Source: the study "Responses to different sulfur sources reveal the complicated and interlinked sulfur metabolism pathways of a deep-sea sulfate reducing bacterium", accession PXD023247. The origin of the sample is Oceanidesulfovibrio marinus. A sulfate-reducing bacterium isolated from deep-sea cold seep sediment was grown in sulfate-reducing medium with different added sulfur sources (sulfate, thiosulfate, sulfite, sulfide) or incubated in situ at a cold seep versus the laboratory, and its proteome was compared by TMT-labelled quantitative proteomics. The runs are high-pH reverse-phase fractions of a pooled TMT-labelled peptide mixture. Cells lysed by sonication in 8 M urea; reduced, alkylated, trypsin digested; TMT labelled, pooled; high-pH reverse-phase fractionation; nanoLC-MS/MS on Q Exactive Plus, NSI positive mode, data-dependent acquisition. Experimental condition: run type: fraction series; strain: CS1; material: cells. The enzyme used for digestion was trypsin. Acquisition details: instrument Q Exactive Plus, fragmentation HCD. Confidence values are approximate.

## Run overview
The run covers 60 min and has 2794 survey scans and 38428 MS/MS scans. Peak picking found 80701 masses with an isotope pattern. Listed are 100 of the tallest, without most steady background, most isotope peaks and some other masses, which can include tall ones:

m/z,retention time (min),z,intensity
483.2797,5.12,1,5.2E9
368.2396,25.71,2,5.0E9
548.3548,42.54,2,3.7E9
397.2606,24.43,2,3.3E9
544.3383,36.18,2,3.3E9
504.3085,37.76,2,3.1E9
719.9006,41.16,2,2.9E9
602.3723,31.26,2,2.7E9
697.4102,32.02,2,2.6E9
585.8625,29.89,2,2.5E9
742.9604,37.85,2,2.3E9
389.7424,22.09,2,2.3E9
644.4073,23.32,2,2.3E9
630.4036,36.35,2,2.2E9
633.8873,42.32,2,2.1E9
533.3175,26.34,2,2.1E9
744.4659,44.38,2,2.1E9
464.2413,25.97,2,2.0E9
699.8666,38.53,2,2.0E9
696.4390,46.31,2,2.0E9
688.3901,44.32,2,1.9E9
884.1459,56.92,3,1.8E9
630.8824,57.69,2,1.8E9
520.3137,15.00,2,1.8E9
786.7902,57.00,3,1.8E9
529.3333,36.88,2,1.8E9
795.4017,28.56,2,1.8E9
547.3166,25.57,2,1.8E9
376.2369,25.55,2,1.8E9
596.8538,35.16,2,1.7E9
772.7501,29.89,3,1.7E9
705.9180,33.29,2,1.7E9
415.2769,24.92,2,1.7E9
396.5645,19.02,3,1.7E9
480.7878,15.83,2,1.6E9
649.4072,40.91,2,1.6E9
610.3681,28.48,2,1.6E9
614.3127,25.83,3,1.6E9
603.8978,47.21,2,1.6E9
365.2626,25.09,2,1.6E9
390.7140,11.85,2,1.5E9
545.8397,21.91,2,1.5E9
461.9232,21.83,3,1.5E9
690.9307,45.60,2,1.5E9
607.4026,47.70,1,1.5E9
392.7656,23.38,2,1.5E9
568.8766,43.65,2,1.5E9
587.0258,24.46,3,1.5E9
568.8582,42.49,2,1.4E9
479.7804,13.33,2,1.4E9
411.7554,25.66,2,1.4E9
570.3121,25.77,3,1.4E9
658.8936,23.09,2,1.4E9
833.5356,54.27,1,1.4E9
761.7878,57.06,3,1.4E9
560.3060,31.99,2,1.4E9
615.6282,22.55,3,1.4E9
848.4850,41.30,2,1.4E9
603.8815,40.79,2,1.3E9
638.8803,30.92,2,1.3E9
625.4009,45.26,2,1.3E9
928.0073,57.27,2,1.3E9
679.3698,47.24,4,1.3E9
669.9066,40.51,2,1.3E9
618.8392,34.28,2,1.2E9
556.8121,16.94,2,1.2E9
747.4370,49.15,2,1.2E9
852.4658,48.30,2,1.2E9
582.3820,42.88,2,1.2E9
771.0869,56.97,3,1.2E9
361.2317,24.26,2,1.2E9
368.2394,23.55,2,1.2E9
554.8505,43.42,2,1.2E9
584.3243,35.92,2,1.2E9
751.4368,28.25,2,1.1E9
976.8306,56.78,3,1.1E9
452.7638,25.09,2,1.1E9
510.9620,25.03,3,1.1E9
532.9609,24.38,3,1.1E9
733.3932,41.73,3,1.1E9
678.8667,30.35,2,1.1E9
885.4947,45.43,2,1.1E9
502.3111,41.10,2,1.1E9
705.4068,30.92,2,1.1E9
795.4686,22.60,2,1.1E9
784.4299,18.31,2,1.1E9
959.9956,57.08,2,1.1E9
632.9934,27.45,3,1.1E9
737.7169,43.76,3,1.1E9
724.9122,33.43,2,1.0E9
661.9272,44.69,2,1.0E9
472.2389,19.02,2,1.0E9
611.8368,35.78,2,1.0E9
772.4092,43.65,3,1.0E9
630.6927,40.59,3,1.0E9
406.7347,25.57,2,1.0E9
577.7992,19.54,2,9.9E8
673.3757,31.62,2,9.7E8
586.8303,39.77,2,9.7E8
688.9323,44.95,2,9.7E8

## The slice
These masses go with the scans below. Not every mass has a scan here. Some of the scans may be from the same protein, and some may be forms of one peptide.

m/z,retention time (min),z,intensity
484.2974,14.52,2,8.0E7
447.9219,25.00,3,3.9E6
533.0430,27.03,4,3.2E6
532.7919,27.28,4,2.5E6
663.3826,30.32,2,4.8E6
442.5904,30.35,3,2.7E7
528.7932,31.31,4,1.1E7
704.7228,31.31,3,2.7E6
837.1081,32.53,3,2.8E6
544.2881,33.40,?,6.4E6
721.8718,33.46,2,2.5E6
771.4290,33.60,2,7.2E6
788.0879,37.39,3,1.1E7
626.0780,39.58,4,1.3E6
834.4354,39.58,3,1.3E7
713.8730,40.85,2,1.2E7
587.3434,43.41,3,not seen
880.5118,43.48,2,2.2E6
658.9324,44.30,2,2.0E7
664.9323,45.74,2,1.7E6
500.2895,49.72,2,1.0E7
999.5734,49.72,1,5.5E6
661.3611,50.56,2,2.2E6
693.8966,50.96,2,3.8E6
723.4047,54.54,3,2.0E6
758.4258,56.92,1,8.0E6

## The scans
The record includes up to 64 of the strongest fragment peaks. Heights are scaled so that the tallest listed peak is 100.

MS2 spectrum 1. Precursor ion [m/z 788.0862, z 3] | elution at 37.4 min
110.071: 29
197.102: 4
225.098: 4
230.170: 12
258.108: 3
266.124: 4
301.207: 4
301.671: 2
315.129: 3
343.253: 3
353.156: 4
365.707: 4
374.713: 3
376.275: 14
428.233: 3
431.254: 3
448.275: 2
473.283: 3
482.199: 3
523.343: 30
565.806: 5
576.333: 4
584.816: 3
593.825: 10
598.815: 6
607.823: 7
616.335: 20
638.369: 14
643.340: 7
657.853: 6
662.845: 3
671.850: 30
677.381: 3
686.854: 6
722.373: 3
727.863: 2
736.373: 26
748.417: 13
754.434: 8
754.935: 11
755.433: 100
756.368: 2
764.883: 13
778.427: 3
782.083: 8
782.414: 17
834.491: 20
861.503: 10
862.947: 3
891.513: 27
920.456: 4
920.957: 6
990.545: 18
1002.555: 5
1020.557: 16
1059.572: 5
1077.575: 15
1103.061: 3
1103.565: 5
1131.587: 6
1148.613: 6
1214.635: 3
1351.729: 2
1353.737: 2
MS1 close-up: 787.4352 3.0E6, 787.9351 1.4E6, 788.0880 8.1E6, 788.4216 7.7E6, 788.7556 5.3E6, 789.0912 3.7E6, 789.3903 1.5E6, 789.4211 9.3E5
Possible identities:
1. [TMT6plex]-AFQTAIESHQEGPVDFK[TMT6plex] (confidence 0.99)
Protein: Outer-membrane lipoprotein LolB (E8L03_04860, A0ABX6NCH3)
Matched peaks: 110.071 -> Imm-H; 197.102 -> internal-SH-CO; 225.098 -> internal-SH; 230.170 -> whole tag; 258.108 -> internal-QE; 266.124 -> internal-HQ; 301.207 -> b1; 315.129 -> internal-QEG; 353.156 -> internal-SHQ; 376.275 -> y1; 448.275 -> b2; 482.199 -> internal-ESHQ; 523.343 -> y2; 565.806 -> y8-H2O^2; 576.333 -> b3; 598.815 -> b9-H2O^2; 607.823 -> b9^2; 638.369 -> y3; 643.340 -> y9^2; 662.845 -> b10-H2O^2; 671.850 -> b10^2; 677.381 -> b4; 686.854 -> y10^2; 727.863 -> b11-NH3^2; 736.373 -> b11^2; 748.417 -> b5; 756.368 -> b12-NH3^2; 764.883 -> b12^2; 782.083 -> precursor-H2O^3; 782.414 -> precursor-NH3^3; 834.491 -> y5; 861.503 -> b6; 862.947 -> b14^2; 891.513 -> y6; 920.456 -> b15^2; 920.957 -> b15^2+i; 990.545 -> b7; 1020.557 -> y7; 1059.572 -> b8-H2O; 1077.575 -> b8; 1131.587 -> y8-NH3; 1148.613 -> y8; 1214.635 -> b9

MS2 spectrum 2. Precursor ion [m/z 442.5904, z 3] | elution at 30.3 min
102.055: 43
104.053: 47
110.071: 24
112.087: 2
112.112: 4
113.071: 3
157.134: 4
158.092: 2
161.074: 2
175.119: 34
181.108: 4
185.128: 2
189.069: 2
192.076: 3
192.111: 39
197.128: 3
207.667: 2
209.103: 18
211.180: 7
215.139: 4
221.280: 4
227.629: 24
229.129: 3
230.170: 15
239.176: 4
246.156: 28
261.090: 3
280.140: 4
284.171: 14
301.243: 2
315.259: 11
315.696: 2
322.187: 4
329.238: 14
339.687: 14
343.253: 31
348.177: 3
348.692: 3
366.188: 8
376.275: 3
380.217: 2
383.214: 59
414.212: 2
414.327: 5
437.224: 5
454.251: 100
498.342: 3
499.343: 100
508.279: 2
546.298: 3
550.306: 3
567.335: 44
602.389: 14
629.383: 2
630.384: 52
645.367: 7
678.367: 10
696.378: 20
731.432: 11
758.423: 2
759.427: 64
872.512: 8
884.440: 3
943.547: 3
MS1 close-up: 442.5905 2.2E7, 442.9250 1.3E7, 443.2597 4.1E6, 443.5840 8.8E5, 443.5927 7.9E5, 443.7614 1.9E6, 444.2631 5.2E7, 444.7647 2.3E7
Possible identities:
1. [TMT6plex]-IVGMELAHAR (confidence 0.99)
Protein: Sulfurtransferase (DQK91_03930, A0A6P1ZP91)
Matched peaks: 102.055 -> Imm-E; 104.053 -> Imm-M; 110.071 -> Imm-H; 112.087 -> Imm-R-NH3; 157.134 -> internal-LA-CO; 158.092 -> y1-NH3; 161.074 -> internal-GM-CO; 175.119 -> y1; 181.108 -> internal-AH-CO; 185.128 -> internal-LA; 189.069 -> internal-GM; 192.111 -> y3^2; 209.103 -> internal-AH; 227.629 -> y4^2; 229.129 -> y2-NH3; 230.170 -> whole tag; 246.156 -> y2; 261.090 -> internal-ME; 280.140 -> internal-AHA; 284.171 -> y5^2; 315.259 -> a1; 322.187 -> internal-LAH; 339.687 -> y6-H2O^2; 343.253 -> b1; 348.692 -> y6^2; 366.188 -> y3-NH3; 383.214 -> y3; 414.212 -> y7^2; 414.327 -> a2; 437.224 -> y4-NH3; 454.251 -> y4; 499.343 -> b3; 550.306 -> y5-NH3; 567.335 -> y5; 602.389 -> a4; 630.384 -> b4; 678.367 -> y6-H2O; 696.378 -> y6; 731.432 -> a5; 759.427 -> b5; 872.512 -> b6; 884.440 -> y8; 943.547 -> b7

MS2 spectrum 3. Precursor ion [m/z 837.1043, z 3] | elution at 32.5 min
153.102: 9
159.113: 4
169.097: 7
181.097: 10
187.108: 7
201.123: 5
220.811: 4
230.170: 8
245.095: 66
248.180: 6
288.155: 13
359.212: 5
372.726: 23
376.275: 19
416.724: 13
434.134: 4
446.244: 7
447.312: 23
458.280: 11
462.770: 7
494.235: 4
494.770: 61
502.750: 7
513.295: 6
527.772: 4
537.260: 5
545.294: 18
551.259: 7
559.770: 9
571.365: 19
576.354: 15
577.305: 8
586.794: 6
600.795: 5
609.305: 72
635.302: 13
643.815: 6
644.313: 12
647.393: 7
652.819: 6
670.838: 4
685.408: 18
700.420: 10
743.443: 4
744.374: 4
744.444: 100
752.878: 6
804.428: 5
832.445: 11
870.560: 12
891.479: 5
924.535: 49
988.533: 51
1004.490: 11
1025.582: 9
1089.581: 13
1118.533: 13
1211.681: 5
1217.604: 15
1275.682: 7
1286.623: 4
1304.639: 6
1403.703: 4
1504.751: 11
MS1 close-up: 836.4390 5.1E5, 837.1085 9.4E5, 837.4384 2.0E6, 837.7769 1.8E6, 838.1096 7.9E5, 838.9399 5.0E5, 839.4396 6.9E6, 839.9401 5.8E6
Possible identities: unknown

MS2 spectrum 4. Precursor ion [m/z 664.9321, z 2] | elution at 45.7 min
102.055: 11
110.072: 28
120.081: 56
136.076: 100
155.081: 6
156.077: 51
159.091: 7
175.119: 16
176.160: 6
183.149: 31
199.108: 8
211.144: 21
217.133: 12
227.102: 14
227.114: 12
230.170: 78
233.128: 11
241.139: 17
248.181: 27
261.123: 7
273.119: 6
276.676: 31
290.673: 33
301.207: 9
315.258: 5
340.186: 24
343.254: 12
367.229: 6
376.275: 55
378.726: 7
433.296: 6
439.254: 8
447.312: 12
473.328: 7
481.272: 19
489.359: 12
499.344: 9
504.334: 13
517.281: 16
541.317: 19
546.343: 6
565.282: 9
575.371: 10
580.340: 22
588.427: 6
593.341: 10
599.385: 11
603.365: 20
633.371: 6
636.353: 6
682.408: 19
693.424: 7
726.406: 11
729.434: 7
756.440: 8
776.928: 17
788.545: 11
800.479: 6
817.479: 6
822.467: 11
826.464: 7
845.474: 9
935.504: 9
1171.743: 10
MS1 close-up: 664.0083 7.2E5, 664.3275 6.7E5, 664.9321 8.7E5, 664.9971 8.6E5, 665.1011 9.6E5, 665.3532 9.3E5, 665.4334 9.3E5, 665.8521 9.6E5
Possible identities:
1. [TMT6plex]-PVDLSVLK[TMT6plex] (confidence 0.50)
2. anything else (confidence 0.50)
Protein: histidine kinase (E8L03_00295, A0ABX6NA29), if the peptide is right
Matched peaks: 230.170 -> whole tag; 376.275 -> y1; 489.359 -> y2; 541.317 -> b3; 588.427 -> y3; 788.545 -> y5

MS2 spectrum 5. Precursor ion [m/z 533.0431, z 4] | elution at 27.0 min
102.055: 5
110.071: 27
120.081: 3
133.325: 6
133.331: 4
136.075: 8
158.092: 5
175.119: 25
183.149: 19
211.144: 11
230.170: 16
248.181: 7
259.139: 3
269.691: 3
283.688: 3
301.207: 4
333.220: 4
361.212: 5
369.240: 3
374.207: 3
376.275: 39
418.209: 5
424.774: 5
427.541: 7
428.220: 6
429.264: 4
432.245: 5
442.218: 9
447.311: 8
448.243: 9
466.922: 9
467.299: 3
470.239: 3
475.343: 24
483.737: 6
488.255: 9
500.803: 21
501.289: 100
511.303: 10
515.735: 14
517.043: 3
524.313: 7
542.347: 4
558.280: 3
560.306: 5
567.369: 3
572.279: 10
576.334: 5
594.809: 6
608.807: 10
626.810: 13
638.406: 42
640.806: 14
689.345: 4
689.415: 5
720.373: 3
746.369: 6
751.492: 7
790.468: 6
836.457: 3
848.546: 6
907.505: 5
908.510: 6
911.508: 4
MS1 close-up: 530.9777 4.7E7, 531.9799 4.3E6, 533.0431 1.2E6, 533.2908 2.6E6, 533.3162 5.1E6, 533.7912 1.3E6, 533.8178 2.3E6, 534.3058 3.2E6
Possible identities:
1. [TMT6plex]-MAQEGHM[Oxidation]LHPLYVK[TMT6plex] selected as M+1 (confidence 0.99)
Protein: Cytoplasmic protein (E8L03_02005, A0ABX6NDE2)
Matched peaks: 102.055 -> Imm-E; 110.071 -> Imm-H; 136.075 -> Imm-Y; 230.170 -> whole tag; 361.212 -> b1; 374.207 -> internal-PLY; 376.275 -> y1; 424.774 -> y5^2; 427.541 -> b9^3; 432.245 -> b2; 442.218 -> b6^2; 475.343 -> y2; 515.735 -> b7^2; 560.306 -> b3; 572.279 -> b8^2; 638.406 -> y3; 640.806 -> b9^2; 689.345 -> b4; 746.369 -> b5; 751.492 -> y4; 848.546 -> y5

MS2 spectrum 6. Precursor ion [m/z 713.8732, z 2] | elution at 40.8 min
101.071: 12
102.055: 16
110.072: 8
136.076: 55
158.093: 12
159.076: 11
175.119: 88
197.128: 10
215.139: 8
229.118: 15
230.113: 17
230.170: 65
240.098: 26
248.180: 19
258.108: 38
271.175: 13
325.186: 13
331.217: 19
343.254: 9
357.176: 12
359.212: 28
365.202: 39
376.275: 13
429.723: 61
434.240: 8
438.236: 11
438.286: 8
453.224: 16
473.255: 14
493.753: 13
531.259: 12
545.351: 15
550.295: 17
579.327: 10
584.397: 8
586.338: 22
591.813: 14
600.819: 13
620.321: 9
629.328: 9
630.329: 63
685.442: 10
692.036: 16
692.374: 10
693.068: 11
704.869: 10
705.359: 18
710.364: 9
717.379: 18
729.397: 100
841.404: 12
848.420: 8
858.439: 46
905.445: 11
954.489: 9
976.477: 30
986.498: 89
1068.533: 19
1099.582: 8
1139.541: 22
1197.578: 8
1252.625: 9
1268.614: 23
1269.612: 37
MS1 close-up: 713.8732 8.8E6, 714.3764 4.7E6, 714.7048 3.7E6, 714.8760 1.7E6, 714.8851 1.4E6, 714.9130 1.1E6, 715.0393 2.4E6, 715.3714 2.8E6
Possible identities:
1. [TMT6plex]-ENLMMGAYLR (confidence 0.99)
Protein: ABC transporter ATP-binding protein (DQK91_13005, A0A6P1ZEP0)
Matched peaks: 102.055 -> Imm-E; 136.076 -> Imm-Y; 158.093 -> y1-NH3; 175.119 -> y1; 230.170 -> whole tag; 271.175 -> y2-NH3; 331.217 -> a1; 359.212 -> b1; 434.240 -> y3-NH3; 473.255 -> b2; 579.327 -> y5; 586.338 -> b3; 704.869 -> precursor-H2O^2; 705.359 -> precursor-NH3^2; 710.364 -> y6; 717.379 -> b4; 841.404 -> y7; 848.420 -> b5; 905.445 -> b6; 954.489 -> y8; 976.477 -> b7; 1068.533 -> y9; 1139.541 -> b8; 1252.625 -> b9

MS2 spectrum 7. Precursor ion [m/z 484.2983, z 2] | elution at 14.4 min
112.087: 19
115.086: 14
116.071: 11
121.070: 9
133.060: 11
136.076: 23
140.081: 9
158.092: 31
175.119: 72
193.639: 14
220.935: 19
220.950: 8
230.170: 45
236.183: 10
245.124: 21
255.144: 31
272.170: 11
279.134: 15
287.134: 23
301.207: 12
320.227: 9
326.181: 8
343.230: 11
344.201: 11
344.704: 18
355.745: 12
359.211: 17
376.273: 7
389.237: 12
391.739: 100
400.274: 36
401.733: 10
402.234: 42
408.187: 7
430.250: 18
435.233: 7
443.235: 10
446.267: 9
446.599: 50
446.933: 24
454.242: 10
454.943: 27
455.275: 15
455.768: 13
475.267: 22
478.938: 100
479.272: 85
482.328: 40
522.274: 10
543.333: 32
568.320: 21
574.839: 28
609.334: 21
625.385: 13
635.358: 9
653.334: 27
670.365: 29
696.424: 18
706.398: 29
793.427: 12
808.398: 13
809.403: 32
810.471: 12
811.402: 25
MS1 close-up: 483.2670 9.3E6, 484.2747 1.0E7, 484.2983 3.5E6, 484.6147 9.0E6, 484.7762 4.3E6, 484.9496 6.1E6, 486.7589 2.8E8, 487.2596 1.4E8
Possible identities:
1. [TMT6plex]-AVPQAPR (confidence 0.95)
Protein: Sulfurtransferase (DQK91_03930, A0A6P1ZP91)
Matched peaks: 112.087 -> Imm-R-NH3; 158.092 -> y1-NH3; 175.119 -> y1; 230.170 -> whole tag; 255.144 -> y2-NH3; 272.170 -> y2; 301.207 -> b1; 326.181 -> y3-NH3; 400.274 -> b2; 454.242 -> y4-NH3; 568.320 -> y5; 625.385 -> b4; 696.424 -> b5

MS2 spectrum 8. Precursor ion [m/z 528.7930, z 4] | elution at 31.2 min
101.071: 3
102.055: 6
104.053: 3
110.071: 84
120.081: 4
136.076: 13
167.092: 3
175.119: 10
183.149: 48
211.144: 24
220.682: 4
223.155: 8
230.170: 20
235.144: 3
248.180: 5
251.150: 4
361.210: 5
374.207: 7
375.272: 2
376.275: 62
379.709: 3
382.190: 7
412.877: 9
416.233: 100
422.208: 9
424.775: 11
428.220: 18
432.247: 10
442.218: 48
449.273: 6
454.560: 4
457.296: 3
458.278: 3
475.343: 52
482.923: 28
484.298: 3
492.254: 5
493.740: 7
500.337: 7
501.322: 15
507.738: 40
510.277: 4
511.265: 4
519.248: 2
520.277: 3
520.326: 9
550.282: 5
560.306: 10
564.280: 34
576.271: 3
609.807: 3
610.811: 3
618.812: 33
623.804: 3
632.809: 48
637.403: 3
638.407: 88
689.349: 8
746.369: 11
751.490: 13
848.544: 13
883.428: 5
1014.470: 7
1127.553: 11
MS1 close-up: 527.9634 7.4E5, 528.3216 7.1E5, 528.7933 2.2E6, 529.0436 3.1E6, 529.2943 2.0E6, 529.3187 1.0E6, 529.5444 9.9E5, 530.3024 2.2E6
Possible identities:
1. [TMT6plex]-MAQEGHMLHPLYVK[TMT6plex] (confidence 0.99)
Protein: Cytoplasmic protein (E8L03_02005, A0ABX6NDE2)
Matched peaks: 101.071 -> Imm-Q; 102.055 -> Imm-E; 104.053 -> Imm-M; 110.071 -> Imm-H; 136.076 -> Imm-Y; 183.149 -> internal-PL-CO; 211.144 -> internal-PL; 223.155 -> internal-LH-CO; 230.170 -> whole tag; 251.150 -> internal-LH; 361.210 -> b1; 374.207 -> internal-PLY; 376.275 -> y1; 382.190 -> internal-HML; 422.208 -> b9^3; 424.775 -> y5^2; 432.247 -> b2; 442.218 -> b6^2; 454.560 -> b10^3; 475.343 -> y2; 492.254 -> b11^3; 507.738 -> b7^2; 511.265 -> internal-HPLY; 519.248 -> internal-HMLH; 560.306 -> b3; 564.280 -> b8^2; 623.804 -> b9-H2O^2; 632.809 -> b9^2; 638.407 -> y3; 689.349 -> b4; 746.369 -> b5; 751.490 -> y4; 848.544 -> y5; 883.428 -> b6; 1014.470 -> b7; 1127.553 -> b8

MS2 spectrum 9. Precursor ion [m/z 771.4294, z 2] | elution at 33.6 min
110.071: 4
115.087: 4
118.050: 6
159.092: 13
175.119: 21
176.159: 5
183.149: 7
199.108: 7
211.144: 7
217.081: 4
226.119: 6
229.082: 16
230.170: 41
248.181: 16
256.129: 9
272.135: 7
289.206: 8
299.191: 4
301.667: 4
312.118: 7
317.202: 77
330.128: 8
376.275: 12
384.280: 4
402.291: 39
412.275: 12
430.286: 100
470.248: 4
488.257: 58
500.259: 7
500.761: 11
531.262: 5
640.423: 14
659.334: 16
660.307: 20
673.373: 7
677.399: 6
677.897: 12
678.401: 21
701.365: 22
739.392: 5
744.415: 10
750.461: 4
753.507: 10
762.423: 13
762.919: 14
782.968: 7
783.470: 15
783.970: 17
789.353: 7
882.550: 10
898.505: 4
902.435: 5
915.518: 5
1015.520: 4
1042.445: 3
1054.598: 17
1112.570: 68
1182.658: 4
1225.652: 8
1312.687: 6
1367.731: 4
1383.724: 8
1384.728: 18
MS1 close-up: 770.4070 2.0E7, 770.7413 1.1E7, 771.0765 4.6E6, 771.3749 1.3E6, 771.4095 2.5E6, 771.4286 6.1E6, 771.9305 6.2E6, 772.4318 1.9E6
Possible identities:
1. [TMT6plex]-SIPIIEGDQANR (confidence 0.99)
Protein: histidine kinase (E8L03_00295, A0ABX6NA29)
Matched peaks: 175.119 -> y1; 183.149 -> internal-IP-CO; 211.144 -> internal-IP; 230.170 -> whole tag; 272.135 -> y2-NH3; 289.206 -> a1; 317.202 -> b1; 402.291 -> a2; 412.275 -> b2-H2O; 430.286 -> b2; 470.248 -> y4-H2O; 488.257 -> y4; 640.423 -> b4; 660.307 -> y6; 753.507 -> b5; 762.423 -> precursor-H2O^2; 762.919 -> precursor-NH3^2; 789.353 -> y7; 882.550 -> b6; 902.435 -> y8; 1015.520 -> y9; 1054.598 -> b8; 1112.570 -> y10; 1182.658 -> b9; 1225.652 -> y11; 1367.731 -> b11

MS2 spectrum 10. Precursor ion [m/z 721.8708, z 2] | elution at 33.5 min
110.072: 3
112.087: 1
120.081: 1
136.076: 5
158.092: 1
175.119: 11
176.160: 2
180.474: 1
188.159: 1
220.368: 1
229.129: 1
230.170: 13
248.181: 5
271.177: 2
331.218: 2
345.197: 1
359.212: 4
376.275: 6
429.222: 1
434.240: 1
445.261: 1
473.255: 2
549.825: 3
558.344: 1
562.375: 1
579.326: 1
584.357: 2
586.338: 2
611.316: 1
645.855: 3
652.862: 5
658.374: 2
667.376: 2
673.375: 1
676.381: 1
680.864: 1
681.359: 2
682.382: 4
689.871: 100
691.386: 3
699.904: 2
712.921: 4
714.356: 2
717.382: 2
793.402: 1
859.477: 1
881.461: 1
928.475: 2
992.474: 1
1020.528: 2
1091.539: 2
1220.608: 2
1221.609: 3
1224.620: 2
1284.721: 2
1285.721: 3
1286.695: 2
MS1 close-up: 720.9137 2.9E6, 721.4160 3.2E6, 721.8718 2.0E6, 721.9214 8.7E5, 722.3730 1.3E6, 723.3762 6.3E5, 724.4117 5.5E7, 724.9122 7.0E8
Compared with scan 6, the neutral mass is about 16.00 Da heavier. The peaks in common include that scan's b1, b2, b3, b4, y1 and y5. Moved by the same mass: scan 6's b7 to 992.474.
Possible identities:
1. [TMT6plex]-ENLMM[Oxidation]GAYLR (confidence 0.90)
2. [TMT6plex]-ENLM[Oxidation]MGAYLR (confidence 0.05)
The peaks do not settle the modification site.
Protein: ABC transporter ATP-binding protein (DQK91_13005, A0A6P1ZEP0)
Matched peaks, assuming the first: 112.087 -> Imm-R-NH3; 136.076 -> Imm-Y; 158.092 -> y1-NH3; 175.119 -> y1; 230.170 -> whole tag; 271.177 -> y2-NH3; 331.218 -> a1; 359.212 -> b1; 434.240 -> y3-NH3; 445.261 -> a2; 473.255 -> b2; 558.344 -> a3; 579.326 -> y5; 586.338 -> b3; 689.871 -> precursor-CH4SO^2; 717.382 -> b4; 793.402 -> y7-CH4SO; 928.475 -> b7-CH4SO; 992.474 -> b7; 1020.528 -> y9-CH4SO; 1091.539 -> b8-CH4SO

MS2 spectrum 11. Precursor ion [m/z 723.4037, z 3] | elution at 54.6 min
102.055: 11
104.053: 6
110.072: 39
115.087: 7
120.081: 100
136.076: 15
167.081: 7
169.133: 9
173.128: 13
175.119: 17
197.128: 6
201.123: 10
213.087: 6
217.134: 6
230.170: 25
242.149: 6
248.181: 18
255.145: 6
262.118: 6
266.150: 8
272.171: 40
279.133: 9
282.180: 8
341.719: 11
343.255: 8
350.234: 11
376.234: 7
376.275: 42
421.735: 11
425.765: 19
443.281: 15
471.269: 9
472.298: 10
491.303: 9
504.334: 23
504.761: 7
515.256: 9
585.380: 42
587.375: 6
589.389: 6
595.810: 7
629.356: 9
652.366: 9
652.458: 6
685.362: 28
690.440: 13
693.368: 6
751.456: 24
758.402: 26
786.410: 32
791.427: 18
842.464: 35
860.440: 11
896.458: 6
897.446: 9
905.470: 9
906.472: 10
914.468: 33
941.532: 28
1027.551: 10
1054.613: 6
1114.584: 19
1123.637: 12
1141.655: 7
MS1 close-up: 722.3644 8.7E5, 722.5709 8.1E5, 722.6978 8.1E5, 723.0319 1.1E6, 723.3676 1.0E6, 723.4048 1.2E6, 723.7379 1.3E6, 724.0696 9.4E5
Possible identities:
1. [TMT6plex]-IELPC[Carbamidomethyl]VLSIQTGINEPR (confidence 0.99)
Protein: Electron transfer flavoprotein subunit beta (DQK91_07985, A0A6P1ZKR4)
Matched peaks: 102.055 -> Imm-E; 175.119 -> y1; 230.170 -> whole tag; 255.145 -> y2-NH3; 272.171 -> y2; 343.255 -> b1; 472.298 -> b2; 515.256 -> y4; 585.380 -> b3; 685.362 -> y6; 786.410 -> y7; 842.464 -> b5; 896.458 -> y8-H2O; 897.446 -> y8-NH3; 914.468 -> y8; 941.532 -> b6; 1027.551 -> y9; 1054.613 -> b7; 1114.584 -> y10; 1123.637 -> b8-H2O; 1141.655 -> b8

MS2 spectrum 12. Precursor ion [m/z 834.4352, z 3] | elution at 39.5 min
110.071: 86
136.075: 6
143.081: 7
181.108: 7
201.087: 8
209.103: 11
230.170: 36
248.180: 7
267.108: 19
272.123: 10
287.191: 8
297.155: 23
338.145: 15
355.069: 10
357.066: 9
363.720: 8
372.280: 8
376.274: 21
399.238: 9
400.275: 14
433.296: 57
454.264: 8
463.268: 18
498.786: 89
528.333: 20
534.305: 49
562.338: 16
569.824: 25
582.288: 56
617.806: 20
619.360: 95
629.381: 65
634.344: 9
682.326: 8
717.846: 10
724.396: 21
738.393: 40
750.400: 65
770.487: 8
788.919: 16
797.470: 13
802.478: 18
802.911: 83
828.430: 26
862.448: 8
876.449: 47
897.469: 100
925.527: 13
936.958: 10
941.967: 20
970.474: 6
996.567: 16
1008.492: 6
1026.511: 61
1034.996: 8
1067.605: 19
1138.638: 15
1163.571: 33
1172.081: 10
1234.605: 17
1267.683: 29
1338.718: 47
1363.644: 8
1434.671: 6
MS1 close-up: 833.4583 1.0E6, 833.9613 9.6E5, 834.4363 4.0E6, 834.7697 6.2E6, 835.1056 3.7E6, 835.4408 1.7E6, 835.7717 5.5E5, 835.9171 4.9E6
Possible identities:
1. [TMT6plex]-GIQTPAQAAAEAHEFMGEGK[TMT6plex] (confidence 0.99)
Protein: tRNA (cytidine/uridine-2'-O-)-methyltransferase TrmJ (trmJ, A0A6P1ZGV2)
Matched peaks: 110.071 -> Imm-H; 143.081 -> internal-AA; 181.108 -> internal-AH-CO; 201.087 -> internal-AE; 209.103 -> internal-AH; 230.170 -> whole tag; 267.108 -> internal-HE; 272.123 -> internal-AAE; 287.191 -> b1; 297.155 -> internal-PAQ; 338.145 -> internal-EAH; 372.280 -> a2; 376.274 -> y1; 400.275 -> b2; 433.296 -> y2; 528.333 -> b3; 562.338 -> y3; 582.288 -> y8^2; 617.806 -> y9^2; 619.360 -> y4; 629.381 -> b4; 682.326 -> y10^2; 717.846 -> y11^2; 738.393 -> b13^2; 750.400 -> y5; 797.470 -> b6; 802.911 -> b14^2; 828.430 -> precursor-H2O^3; 876.449 -> b15^2; 897.469 -> y6; 925.527 -> b7; 936.958 -> y16^2; 941.967 -> b16^2; 970.474 -> b17^2; 996.567 -> b8; 1008.492 -> y7-H2O; 1026.511 -> y7; 1034.996 -> b18^2; 1067.605 -> b9; 1138.638 -> b10; 1163.571 -> y8; 1234.605 -> y9; 1267.683 -> b11; 1338.718 -> b12; 1363.644 -> y10

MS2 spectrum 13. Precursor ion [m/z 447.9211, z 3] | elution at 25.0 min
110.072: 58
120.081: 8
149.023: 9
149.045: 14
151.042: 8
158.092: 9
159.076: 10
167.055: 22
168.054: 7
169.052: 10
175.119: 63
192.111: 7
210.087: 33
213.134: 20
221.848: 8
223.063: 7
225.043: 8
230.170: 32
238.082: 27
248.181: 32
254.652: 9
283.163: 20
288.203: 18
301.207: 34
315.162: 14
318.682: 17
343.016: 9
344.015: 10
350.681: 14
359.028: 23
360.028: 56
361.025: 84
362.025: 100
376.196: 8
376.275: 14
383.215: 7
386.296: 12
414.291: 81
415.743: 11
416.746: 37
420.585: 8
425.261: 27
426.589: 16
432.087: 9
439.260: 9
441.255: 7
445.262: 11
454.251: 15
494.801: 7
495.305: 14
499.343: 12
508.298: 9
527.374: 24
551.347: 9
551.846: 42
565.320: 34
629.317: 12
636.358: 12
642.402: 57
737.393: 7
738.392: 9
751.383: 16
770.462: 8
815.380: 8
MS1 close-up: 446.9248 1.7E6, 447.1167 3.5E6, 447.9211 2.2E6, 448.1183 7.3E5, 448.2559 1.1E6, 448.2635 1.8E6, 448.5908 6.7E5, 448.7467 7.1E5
Compared with scan 2, the neutral mass is about 15.99 Da heavier. Shared peaks include scan 2's b3, y1, y3, y3^2 and y4.
Possible identities:
1. [TMT6plex]-IVGM[Oxidation]ELAHAR (confidence 0.90)
Protein: Sulfurtransferase (DQK91_03930, A0A6P1ZP91)
Matched peaks: 110.072 -> Imm-H; 158.092 -> y1-NH3; 175.119 -> y1; 192.111 -> y3^2; 230.170 -> whole tag; 383.215 -> y3; 426.589 -> precursor-CH4SO^3; 454.251 -> y4; 499.343 -> b3

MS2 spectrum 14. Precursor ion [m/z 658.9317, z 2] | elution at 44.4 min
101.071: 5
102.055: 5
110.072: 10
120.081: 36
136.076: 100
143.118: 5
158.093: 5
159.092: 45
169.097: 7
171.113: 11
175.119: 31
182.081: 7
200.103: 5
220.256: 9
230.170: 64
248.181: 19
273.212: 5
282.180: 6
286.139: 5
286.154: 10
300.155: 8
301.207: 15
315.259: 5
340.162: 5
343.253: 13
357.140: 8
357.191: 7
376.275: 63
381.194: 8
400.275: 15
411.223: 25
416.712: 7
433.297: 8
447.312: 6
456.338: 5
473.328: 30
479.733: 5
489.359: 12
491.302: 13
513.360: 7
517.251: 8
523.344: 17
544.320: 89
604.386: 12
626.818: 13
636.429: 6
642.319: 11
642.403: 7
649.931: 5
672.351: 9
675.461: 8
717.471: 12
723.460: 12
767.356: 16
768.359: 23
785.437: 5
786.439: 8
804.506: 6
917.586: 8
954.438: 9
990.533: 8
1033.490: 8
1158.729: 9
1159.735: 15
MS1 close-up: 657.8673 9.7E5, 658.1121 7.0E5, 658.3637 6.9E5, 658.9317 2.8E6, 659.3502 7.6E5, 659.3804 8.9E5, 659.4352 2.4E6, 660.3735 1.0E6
Possible identities:
1. [TMT6plex]-AVLESVLK[TMT6plex] (confidence 0.90)
2. [TMT6plex]-IGITVDLK[TMT6plex] (confidence 0.10)
The evidence is split between these peptides.
Protein: histidine kinase (E8L03_00295, A0ABX6NA29)
Matched peaks, assuming the first: 102.055 -> Imm-E; 230.170 -> whole tag; 273.212 -> a1; 301.207 -> b1; 376.275 -> y1; 400.275 -> b2; 489.359 -> y2; 513.360 -> b3; 642.403 -> b4; 649.931 -> precursor-H2O^2; 675.461 -> y4; 804.506 -> y5; 917.586 -> y6

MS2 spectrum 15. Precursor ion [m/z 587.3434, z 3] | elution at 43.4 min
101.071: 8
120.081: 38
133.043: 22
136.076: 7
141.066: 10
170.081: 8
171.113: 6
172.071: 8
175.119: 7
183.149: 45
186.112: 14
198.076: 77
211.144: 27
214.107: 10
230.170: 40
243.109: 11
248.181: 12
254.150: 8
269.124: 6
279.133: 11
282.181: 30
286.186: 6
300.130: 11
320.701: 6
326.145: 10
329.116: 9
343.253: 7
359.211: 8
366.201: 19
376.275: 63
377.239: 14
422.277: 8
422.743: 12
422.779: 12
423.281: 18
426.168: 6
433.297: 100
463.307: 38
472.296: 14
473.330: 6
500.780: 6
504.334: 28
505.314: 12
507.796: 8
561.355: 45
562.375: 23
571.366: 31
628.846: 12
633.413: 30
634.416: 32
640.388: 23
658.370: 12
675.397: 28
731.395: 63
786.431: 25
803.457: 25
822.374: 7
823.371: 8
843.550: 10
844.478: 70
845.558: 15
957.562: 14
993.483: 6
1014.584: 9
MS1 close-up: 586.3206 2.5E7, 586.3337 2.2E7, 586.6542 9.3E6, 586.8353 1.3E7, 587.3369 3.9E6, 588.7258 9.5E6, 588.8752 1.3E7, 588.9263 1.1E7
Possible identities:
1. [TMT6plex]-EIVC[Carbamidomethyl]LIGANGAGK[TMT6plex] (confidence 0.99)
Protein: ABC transporter ATP-binding protein (DQK91_13005, A0A6P1ZEP0)
Matched peaks: 133.043 -> Imm-C(cam); 171.113 -> internal-IG; 172.071 -> internal-NG; 230.170 -> whole tag; 243.109 -> internal-GAN; 300.130 -> internal-GANG; 359.211 -> b1; 376.275 -> y1; 433.297 -> y2; 472.296 -> b2; 504.334 -> y3; 561.355 -> y4; 571.366 -> b3; 658.370 -> y5-NH3; 675.397 -> y5; 731.395 -> b4; 786.431 -> y7-NH3; 803.457 -> y7; 844.478 -> b5; 957.562 -> b6; 1014.584 -> b7

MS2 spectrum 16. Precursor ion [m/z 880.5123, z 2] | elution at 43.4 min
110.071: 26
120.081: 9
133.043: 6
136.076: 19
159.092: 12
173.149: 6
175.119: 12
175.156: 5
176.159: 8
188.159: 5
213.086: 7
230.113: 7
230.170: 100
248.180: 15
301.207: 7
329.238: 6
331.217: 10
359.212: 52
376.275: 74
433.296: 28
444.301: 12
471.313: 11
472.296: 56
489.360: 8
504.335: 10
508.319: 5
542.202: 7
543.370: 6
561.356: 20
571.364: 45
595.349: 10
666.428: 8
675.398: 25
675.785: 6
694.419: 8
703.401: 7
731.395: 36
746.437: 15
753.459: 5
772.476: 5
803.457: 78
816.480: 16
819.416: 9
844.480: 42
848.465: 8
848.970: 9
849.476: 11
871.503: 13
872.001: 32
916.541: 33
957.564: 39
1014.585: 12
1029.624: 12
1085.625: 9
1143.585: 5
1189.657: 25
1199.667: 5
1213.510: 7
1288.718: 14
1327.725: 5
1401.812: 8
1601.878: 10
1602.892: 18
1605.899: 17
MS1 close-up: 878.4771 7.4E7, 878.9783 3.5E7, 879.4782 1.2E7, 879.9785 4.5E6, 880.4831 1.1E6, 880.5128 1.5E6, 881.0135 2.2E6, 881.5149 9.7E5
The same neutral mass as scan 15, in a different charge state and at about the same time. Shared peaks include that scan's b6, b7, y1, y2, y3, y4, y5 and y7.
Possible identities:
1. [TMT6plex]-EIVC[Carbamidomethyl]LIGANGAGK[TMT6plex] (confidence 0.99)
Protein: ABC transporter ATP-binding protein (DQK91_13005, A0A6P1ZEP0)
Matched peaks: 133.043 -> Imm-C(cam); 230.170 -> whole tag; 331.217 -> a1; 359.212 -> b1; 376.275 -> y1; 433.296 -> y2; 444.301 -> a2; 472.296 -> b2; 504.335 -> y3; 543.370 -> a3; 561.356 -> y4; 571.364 -> b3; 675.398 -> y5; 703.401 -> a4; 731.395 -> b4; 746.437 -> y6; 803.457 -> y7; 816.480 -> a5; 844.480 -> b5; 871.503 -> precursor-H2O^2; 872.001 -> precursor-NH3^2; 916.541 -> y8; 957.564 -> b6; 1014.585 -> b7; 1029.624 -> y9; 1085.625 -> b8; 1189.657 -> y10; 1199.667 -> b9; 1288.718 -> y11; 1327.725 -> b11; 1401.812 -> y12

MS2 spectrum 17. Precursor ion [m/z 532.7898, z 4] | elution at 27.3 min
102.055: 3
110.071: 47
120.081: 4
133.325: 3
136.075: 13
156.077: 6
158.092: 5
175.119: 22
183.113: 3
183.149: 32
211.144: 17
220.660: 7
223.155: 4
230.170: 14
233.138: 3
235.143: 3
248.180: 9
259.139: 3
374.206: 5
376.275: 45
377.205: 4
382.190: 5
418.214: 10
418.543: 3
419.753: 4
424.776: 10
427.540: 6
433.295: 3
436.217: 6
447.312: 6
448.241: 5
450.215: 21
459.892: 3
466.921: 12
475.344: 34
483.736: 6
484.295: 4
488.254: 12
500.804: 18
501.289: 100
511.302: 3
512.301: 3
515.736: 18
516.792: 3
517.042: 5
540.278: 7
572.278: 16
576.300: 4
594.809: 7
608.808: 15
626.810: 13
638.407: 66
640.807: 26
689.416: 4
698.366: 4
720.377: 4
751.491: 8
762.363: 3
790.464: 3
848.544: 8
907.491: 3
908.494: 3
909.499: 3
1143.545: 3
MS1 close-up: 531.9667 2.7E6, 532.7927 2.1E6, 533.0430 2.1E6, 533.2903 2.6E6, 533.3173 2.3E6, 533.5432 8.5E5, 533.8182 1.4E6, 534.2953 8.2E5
Relative to scan 8, the neutral mass is about 15.99 Da heavier. Shared peaks include that scan's y1, y2, y3, y4, y5 and y5^2. Moved by the same mass, divided by the ion's charge: that scan's b1 to 377.205, b2 to 448.241, b3 to 576.300, b5 to 762.363, b6^2 to 450.215.
Possible identities:
1. [TMT6plex]-M[Oxidation]AQEGHMLHPLYVK[TMT6plex] (confidence 0.99)
Protein: Cytoplasmic protein (E8L03_02005, A0ABX6NDE2)
Matched peaks: 102.055 -> Imm-E; 110.071 -> Imm-H; 136.075 -> Imm-Y; 183.149 -> internal-PL-CO; 211.144 -> internal-PL; 230.170 -> whole tag; 374.206 -> internal-PLY; 376.275 -> y1; 377.205 -> b1; 382.190 -> internal-HML; 424.776 -> y5^2; 427.540 -> b9^3; 448.241 -> b2; 450.215 -> b6^2; 459.892 -> b10^3; 475.344 -> y2; 512.301 -> b3-CH4SO; 515.736 -> b7^2; 516.792 -> precursor-CH4SO^4; 517.042 -> precursor-CH4SO^4+i; 572.278 -> b8^2; 576.300 -> b3; 638.407 -> y3; 640.807 -> b9^2; 698.366 -> b5-CH4SO; 751.491 -> y4; 762.363 -> b5; 848.544 -> y5; 1143.545 -> b8

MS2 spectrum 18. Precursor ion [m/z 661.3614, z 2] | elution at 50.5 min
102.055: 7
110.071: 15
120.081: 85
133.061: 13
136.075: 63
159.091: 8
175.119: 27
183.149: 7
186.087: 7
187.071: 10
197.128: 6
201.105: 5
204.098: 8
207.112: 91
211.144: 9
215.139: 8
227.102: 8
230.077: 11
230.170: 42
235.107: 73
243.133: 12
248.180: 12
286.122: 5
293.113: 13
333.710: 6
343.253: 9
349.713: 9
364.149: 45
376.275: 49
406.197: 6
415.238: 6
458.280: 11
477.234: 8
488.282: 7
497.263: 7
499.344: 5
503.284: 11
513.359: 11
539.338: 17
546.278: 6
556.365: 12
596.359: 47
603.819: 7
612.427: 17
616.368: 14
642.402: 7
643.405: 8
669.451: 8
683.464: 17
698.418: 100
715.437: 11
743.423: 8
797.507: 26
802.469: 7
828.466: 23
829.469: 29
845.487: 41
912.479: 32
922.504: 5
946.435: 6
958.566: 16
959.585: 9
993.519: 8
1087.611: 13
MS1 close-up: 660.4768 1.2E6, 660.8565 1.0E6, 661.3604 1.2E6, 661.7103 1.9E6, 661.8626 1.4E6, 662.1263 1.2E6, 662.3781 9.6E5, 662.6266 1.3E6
Possible identities:
1. AYELFPILAER (confidence 0.99)
Protein: ABC transporter ATP-binding protein (DQK91_13005, A0A6P1ZEP0)
Matched peaks: 102.055 -> Imm-E; 120.081 -> Imm-F; 136.075 -> Imm-Y; 175.119 -> y1; 183.149 -> internal-PI-CO; 207.112 -> a2; 211.144 -> internal-PI; 215.139 -> internal-EL-CO; 235.107 -> b2; 243.133 -> internal-EL; 293.113 -> internal-YE; 349.713 -> y6^2; 364.149 -> b3; 406.197 -> internal-YEL; 477.234 -> b4; 488.282 -> y4; 698.418 -> y6; 828.466 -> y7-NH3; 845.487 -> y7; 958.566 -> y8; 1087.611 -> y9

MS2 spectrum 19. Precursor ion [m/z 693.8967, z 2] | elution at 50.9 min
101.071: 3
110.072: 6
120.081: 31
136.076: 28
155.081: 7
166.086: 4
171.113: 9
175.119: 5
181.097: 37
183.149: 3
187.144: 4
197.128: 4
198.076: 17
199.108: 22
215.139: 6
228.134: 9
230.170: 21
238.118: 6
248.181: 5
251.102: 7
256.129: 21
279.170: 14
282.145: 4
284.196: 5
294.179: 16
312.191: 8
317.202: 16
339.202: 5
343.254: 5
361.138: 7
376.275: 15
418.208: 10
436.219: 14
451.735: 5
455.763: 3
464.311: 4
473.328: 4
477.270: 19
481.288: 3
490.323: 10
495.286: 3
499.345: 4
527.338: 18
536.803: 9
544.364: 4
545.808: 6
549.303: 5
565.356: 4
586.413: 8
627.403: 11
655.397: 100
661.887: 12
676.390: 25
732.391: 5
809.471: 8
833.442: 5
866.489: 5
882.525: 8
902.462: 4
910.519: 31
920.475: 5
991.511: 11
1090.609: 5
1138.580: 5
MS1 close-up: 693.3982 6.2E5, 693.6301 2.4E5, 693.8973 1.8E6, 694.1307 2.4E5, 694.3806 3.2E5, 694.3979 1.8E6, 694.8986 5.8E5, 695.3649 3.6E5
Possible identities:
1. [TMT6plex]-SPLQPGTPTIF (confidence 0.99)
Protein: Sulfurtransferase (DQK91_03930, A0A6P1ZP91)
Matched peaks: 101.071 -> Imm-Q; 120.081 -> Imm-F; 166.086 -> y1; 230.170 -> whole tag; 238.118 -> internal-PGT-H2O; 256.129 -> internal-PGT; 279.170 -> y2; 294.179 -> internal-PTI-H2O; 312.191 -> internal-PTI; 317.202 -> b1; 339.202 -> internal-PLQ; 477.270 -> y4; 499.345 -> a3; 527.338 -> b3; 627.403 -> a4; 655.397 -> b4; 732.391 -> y7; 809.471 -> b6; 882.525 -> a7; 910.519 -> b7; 1090.609 -> b9-H2O

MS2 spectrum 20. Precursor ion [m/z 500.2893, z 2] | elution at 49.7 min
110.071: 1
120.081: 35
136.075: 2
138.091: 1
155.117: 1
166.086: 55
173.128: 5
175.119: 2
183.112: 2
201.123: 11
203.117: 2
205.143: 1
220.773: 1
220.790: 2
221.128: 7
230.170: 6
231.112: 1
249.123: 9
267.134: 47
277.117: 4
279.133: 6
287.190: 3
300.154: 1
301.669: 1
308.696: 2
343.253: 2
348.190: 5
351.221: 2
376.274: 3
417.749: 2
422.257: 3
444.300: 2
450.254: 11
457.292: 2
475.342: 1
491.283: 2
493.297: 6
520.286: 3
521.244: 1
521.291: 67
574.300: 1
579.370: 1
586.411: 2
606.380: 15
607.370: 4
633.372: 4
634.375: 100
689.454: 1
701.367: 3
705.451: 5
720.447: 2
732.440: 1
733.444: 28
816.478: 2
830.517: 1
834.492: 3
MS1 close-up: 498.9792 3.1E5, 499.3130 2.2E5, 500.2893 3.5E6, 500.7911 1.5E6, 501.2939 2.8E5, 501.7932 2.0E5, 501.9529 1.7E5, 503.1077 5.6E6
Possible identities:
1. [TMT6plex]-GYAIVTF (confidence 0.85)
2. anything else (confidence 0.15)
Protein: Cytoplasmic protein (E8L03_02005, A0ABX6NDE2)
Matched peaks: 120.081 -> Imm-F; 136.075 -> Imm-Y; 166.086 -> y1; 173.128 -> internal-VT-CO; 183.112 -> internal-VT-H2O; 201.123 -> internal-VT; 230.170 -> whole tag; 249.123 -> y2-H2O; 267.134 -> y2; 287.190 -> b1; 348.190 -> y3-H2O; 422.257 -> a2; 450.254 -> b2; 491.283 -> precursor-H2O^2; 493.297 -> a3; 521.291 -> b3; 606.380 -> a4; 634.375 -> b4; 705.451 -> a5; 733.444 -> b5; 816.478 -> b6-H2O; 834.492 -> b6

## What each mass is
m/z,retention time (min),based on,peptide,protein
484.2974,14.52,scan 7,[TMT6plex]-AVPQAPR,Sulfurtransferase (A0A6P1ZP91)
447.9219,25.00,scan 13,[TMT6plex]-IVGM[Oxidation]ELAHAR,Sulfurtransferase (A0A6P1ZP91)
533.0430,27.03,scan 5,[TMT6plex]-MAQEGHM[Oxidation]LHPLYVK[TMT6plex] selected as M+1,Cytoplasmic protein (A0ABX6NDE2)
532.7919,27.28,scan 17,[TMT6plex]-M[Oxidation]AQEGHMLHPLYVK[TMT6plex],Cytoplasmic protein (A0ABX6NDE2)
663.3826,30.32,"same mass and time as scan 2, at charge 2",[TMT6plex]-IVGMELAHAR,Sulfurtransferase (A0A6P1ZP91)
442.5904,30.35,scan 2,[TMT6plex]-IVGMELAHAR,Sulfurtransferase (A0A6P1ZP91)
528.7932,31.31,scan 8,[TMT6plex]-MAQEGHMLHPLYVK[TMT6plex],Cytoplasmic protein (A0ABX6NDE2)
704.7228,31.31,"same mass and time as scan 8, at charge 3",[TMT6plex]-MAQEGHMLHPLYVK[TMT6plex],Cytoplasmic protein (A0ABX6NDE2)
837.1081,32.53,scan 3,not assigned,-
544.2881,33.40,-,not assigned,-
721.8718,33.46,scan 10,[TMT6plex]-ENLMM[Oxidation]GAYLR (site uncertain),ABC transporter ATP-binding protein (A0A6P1ZEP0)
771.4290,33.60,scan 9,[TMT6plex]-SIPIIEGDQANR,histidine kinase (A0ABX6NA29)
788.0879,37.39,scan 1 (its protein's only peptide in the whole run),[TMT6plex]-AFQTAIESHQEGPVDFK[TMT6plex],Outer-membrane lipoprotein LolB (A0ABX6NCH3) (rests on one peptide)
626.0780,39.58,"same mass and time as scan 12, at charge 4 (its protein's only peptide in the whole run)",[TMT6plex]-GIQTPAQAAAEAHEFMGEGK[TMT6plex],trmJ (rests on one peptide)
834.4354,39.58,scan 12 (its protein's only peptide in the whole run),[TMT6plex]-GIQTPAQAAAEAHEFMGEGK[TMT6plex],trmJ (rests on one peptide)
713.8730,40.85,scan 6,[TMT6plex]-ENLMMGAYLR,ABC transporter ATP-binding protein (A0A6P1ZEP0)
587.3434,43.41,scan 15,[TMT6plex]-EIVC[Carbamidomethyl]LIGANGAGK[TMT6plex],ABC transporter ATP-binding protein (A0A6P1ZEP0)
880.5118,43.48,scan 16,[TMT6plex]-EIVC[Carbamidomethyl]LIGANGAGK[TMT6plex],ABC transporter ATP-binding protein (A0A6P1ZEP0)
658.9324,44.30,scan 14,[TMT6plex]-AVLESVLK[TMT6plex],histidine kinase (A0ABX6NA29)
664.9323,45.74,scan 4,[TMT6plex]-PVDLSVLK[TMT6plex] (uncertain),"histidine kinase (A0ABX6NA29), if the peptide is right"
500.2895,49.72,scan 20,[TMT6plex]-GYAIVTF,Cytoplasmic protein (A0ABX6NDE2)
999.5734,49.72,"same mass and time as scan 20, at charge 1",[TMT6plex]-GYAIVTF,Cytoplasmic protein (A0ABX6NDE2)
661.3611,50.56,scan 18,AYELFPILAER,ABC transporter ATP-binding protein (A0A6P1ZEP0)
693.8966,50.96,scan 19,[TMT6plex]-SPLQPGTPTIF,Sulfurtransferase (A0A6P1ZP91)
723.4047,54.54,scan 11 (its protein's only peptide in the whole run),[TMT6plex]-IELPC[Carbamidomethyl]VLSIQTGINEPR,Electron transfer flavoprotein subunit beta (A0A6P1ZKR4) (rests on one peptide)
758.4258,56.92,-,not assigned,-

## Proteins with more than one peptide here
- Scans 2, 7, 13 and 19: 3 peptides of Sulfurtransferase (DQK91_03930, A0A6P1ZP91). These scans cover residues 63-73, 110-116 and 166-175 of its 313 residues.
- Scans 5, 8, 17 and 20: 2 peptides of Cytoplasmic protein (E8L03_02005, A0ABX6NDE2). These scans cover residues 48-61 and 109-115 of its 115 residues.
- Scans 6, 10, 15, 16 and 18: 3 peptides of ABC transporter ATP-binding protein (DQK91_13005, A0A6P1ZEP0). These scans cover residues 28-40, 95-104 and 117-127 of its 235 residues.
- Scans 9 and 14: 2 peptides of histidine kinase (E8L03_00295, A0ABX6NA29). These scans cover residues 306-317 and 894-901 of its 908 residues. Scan 4 may belong here too.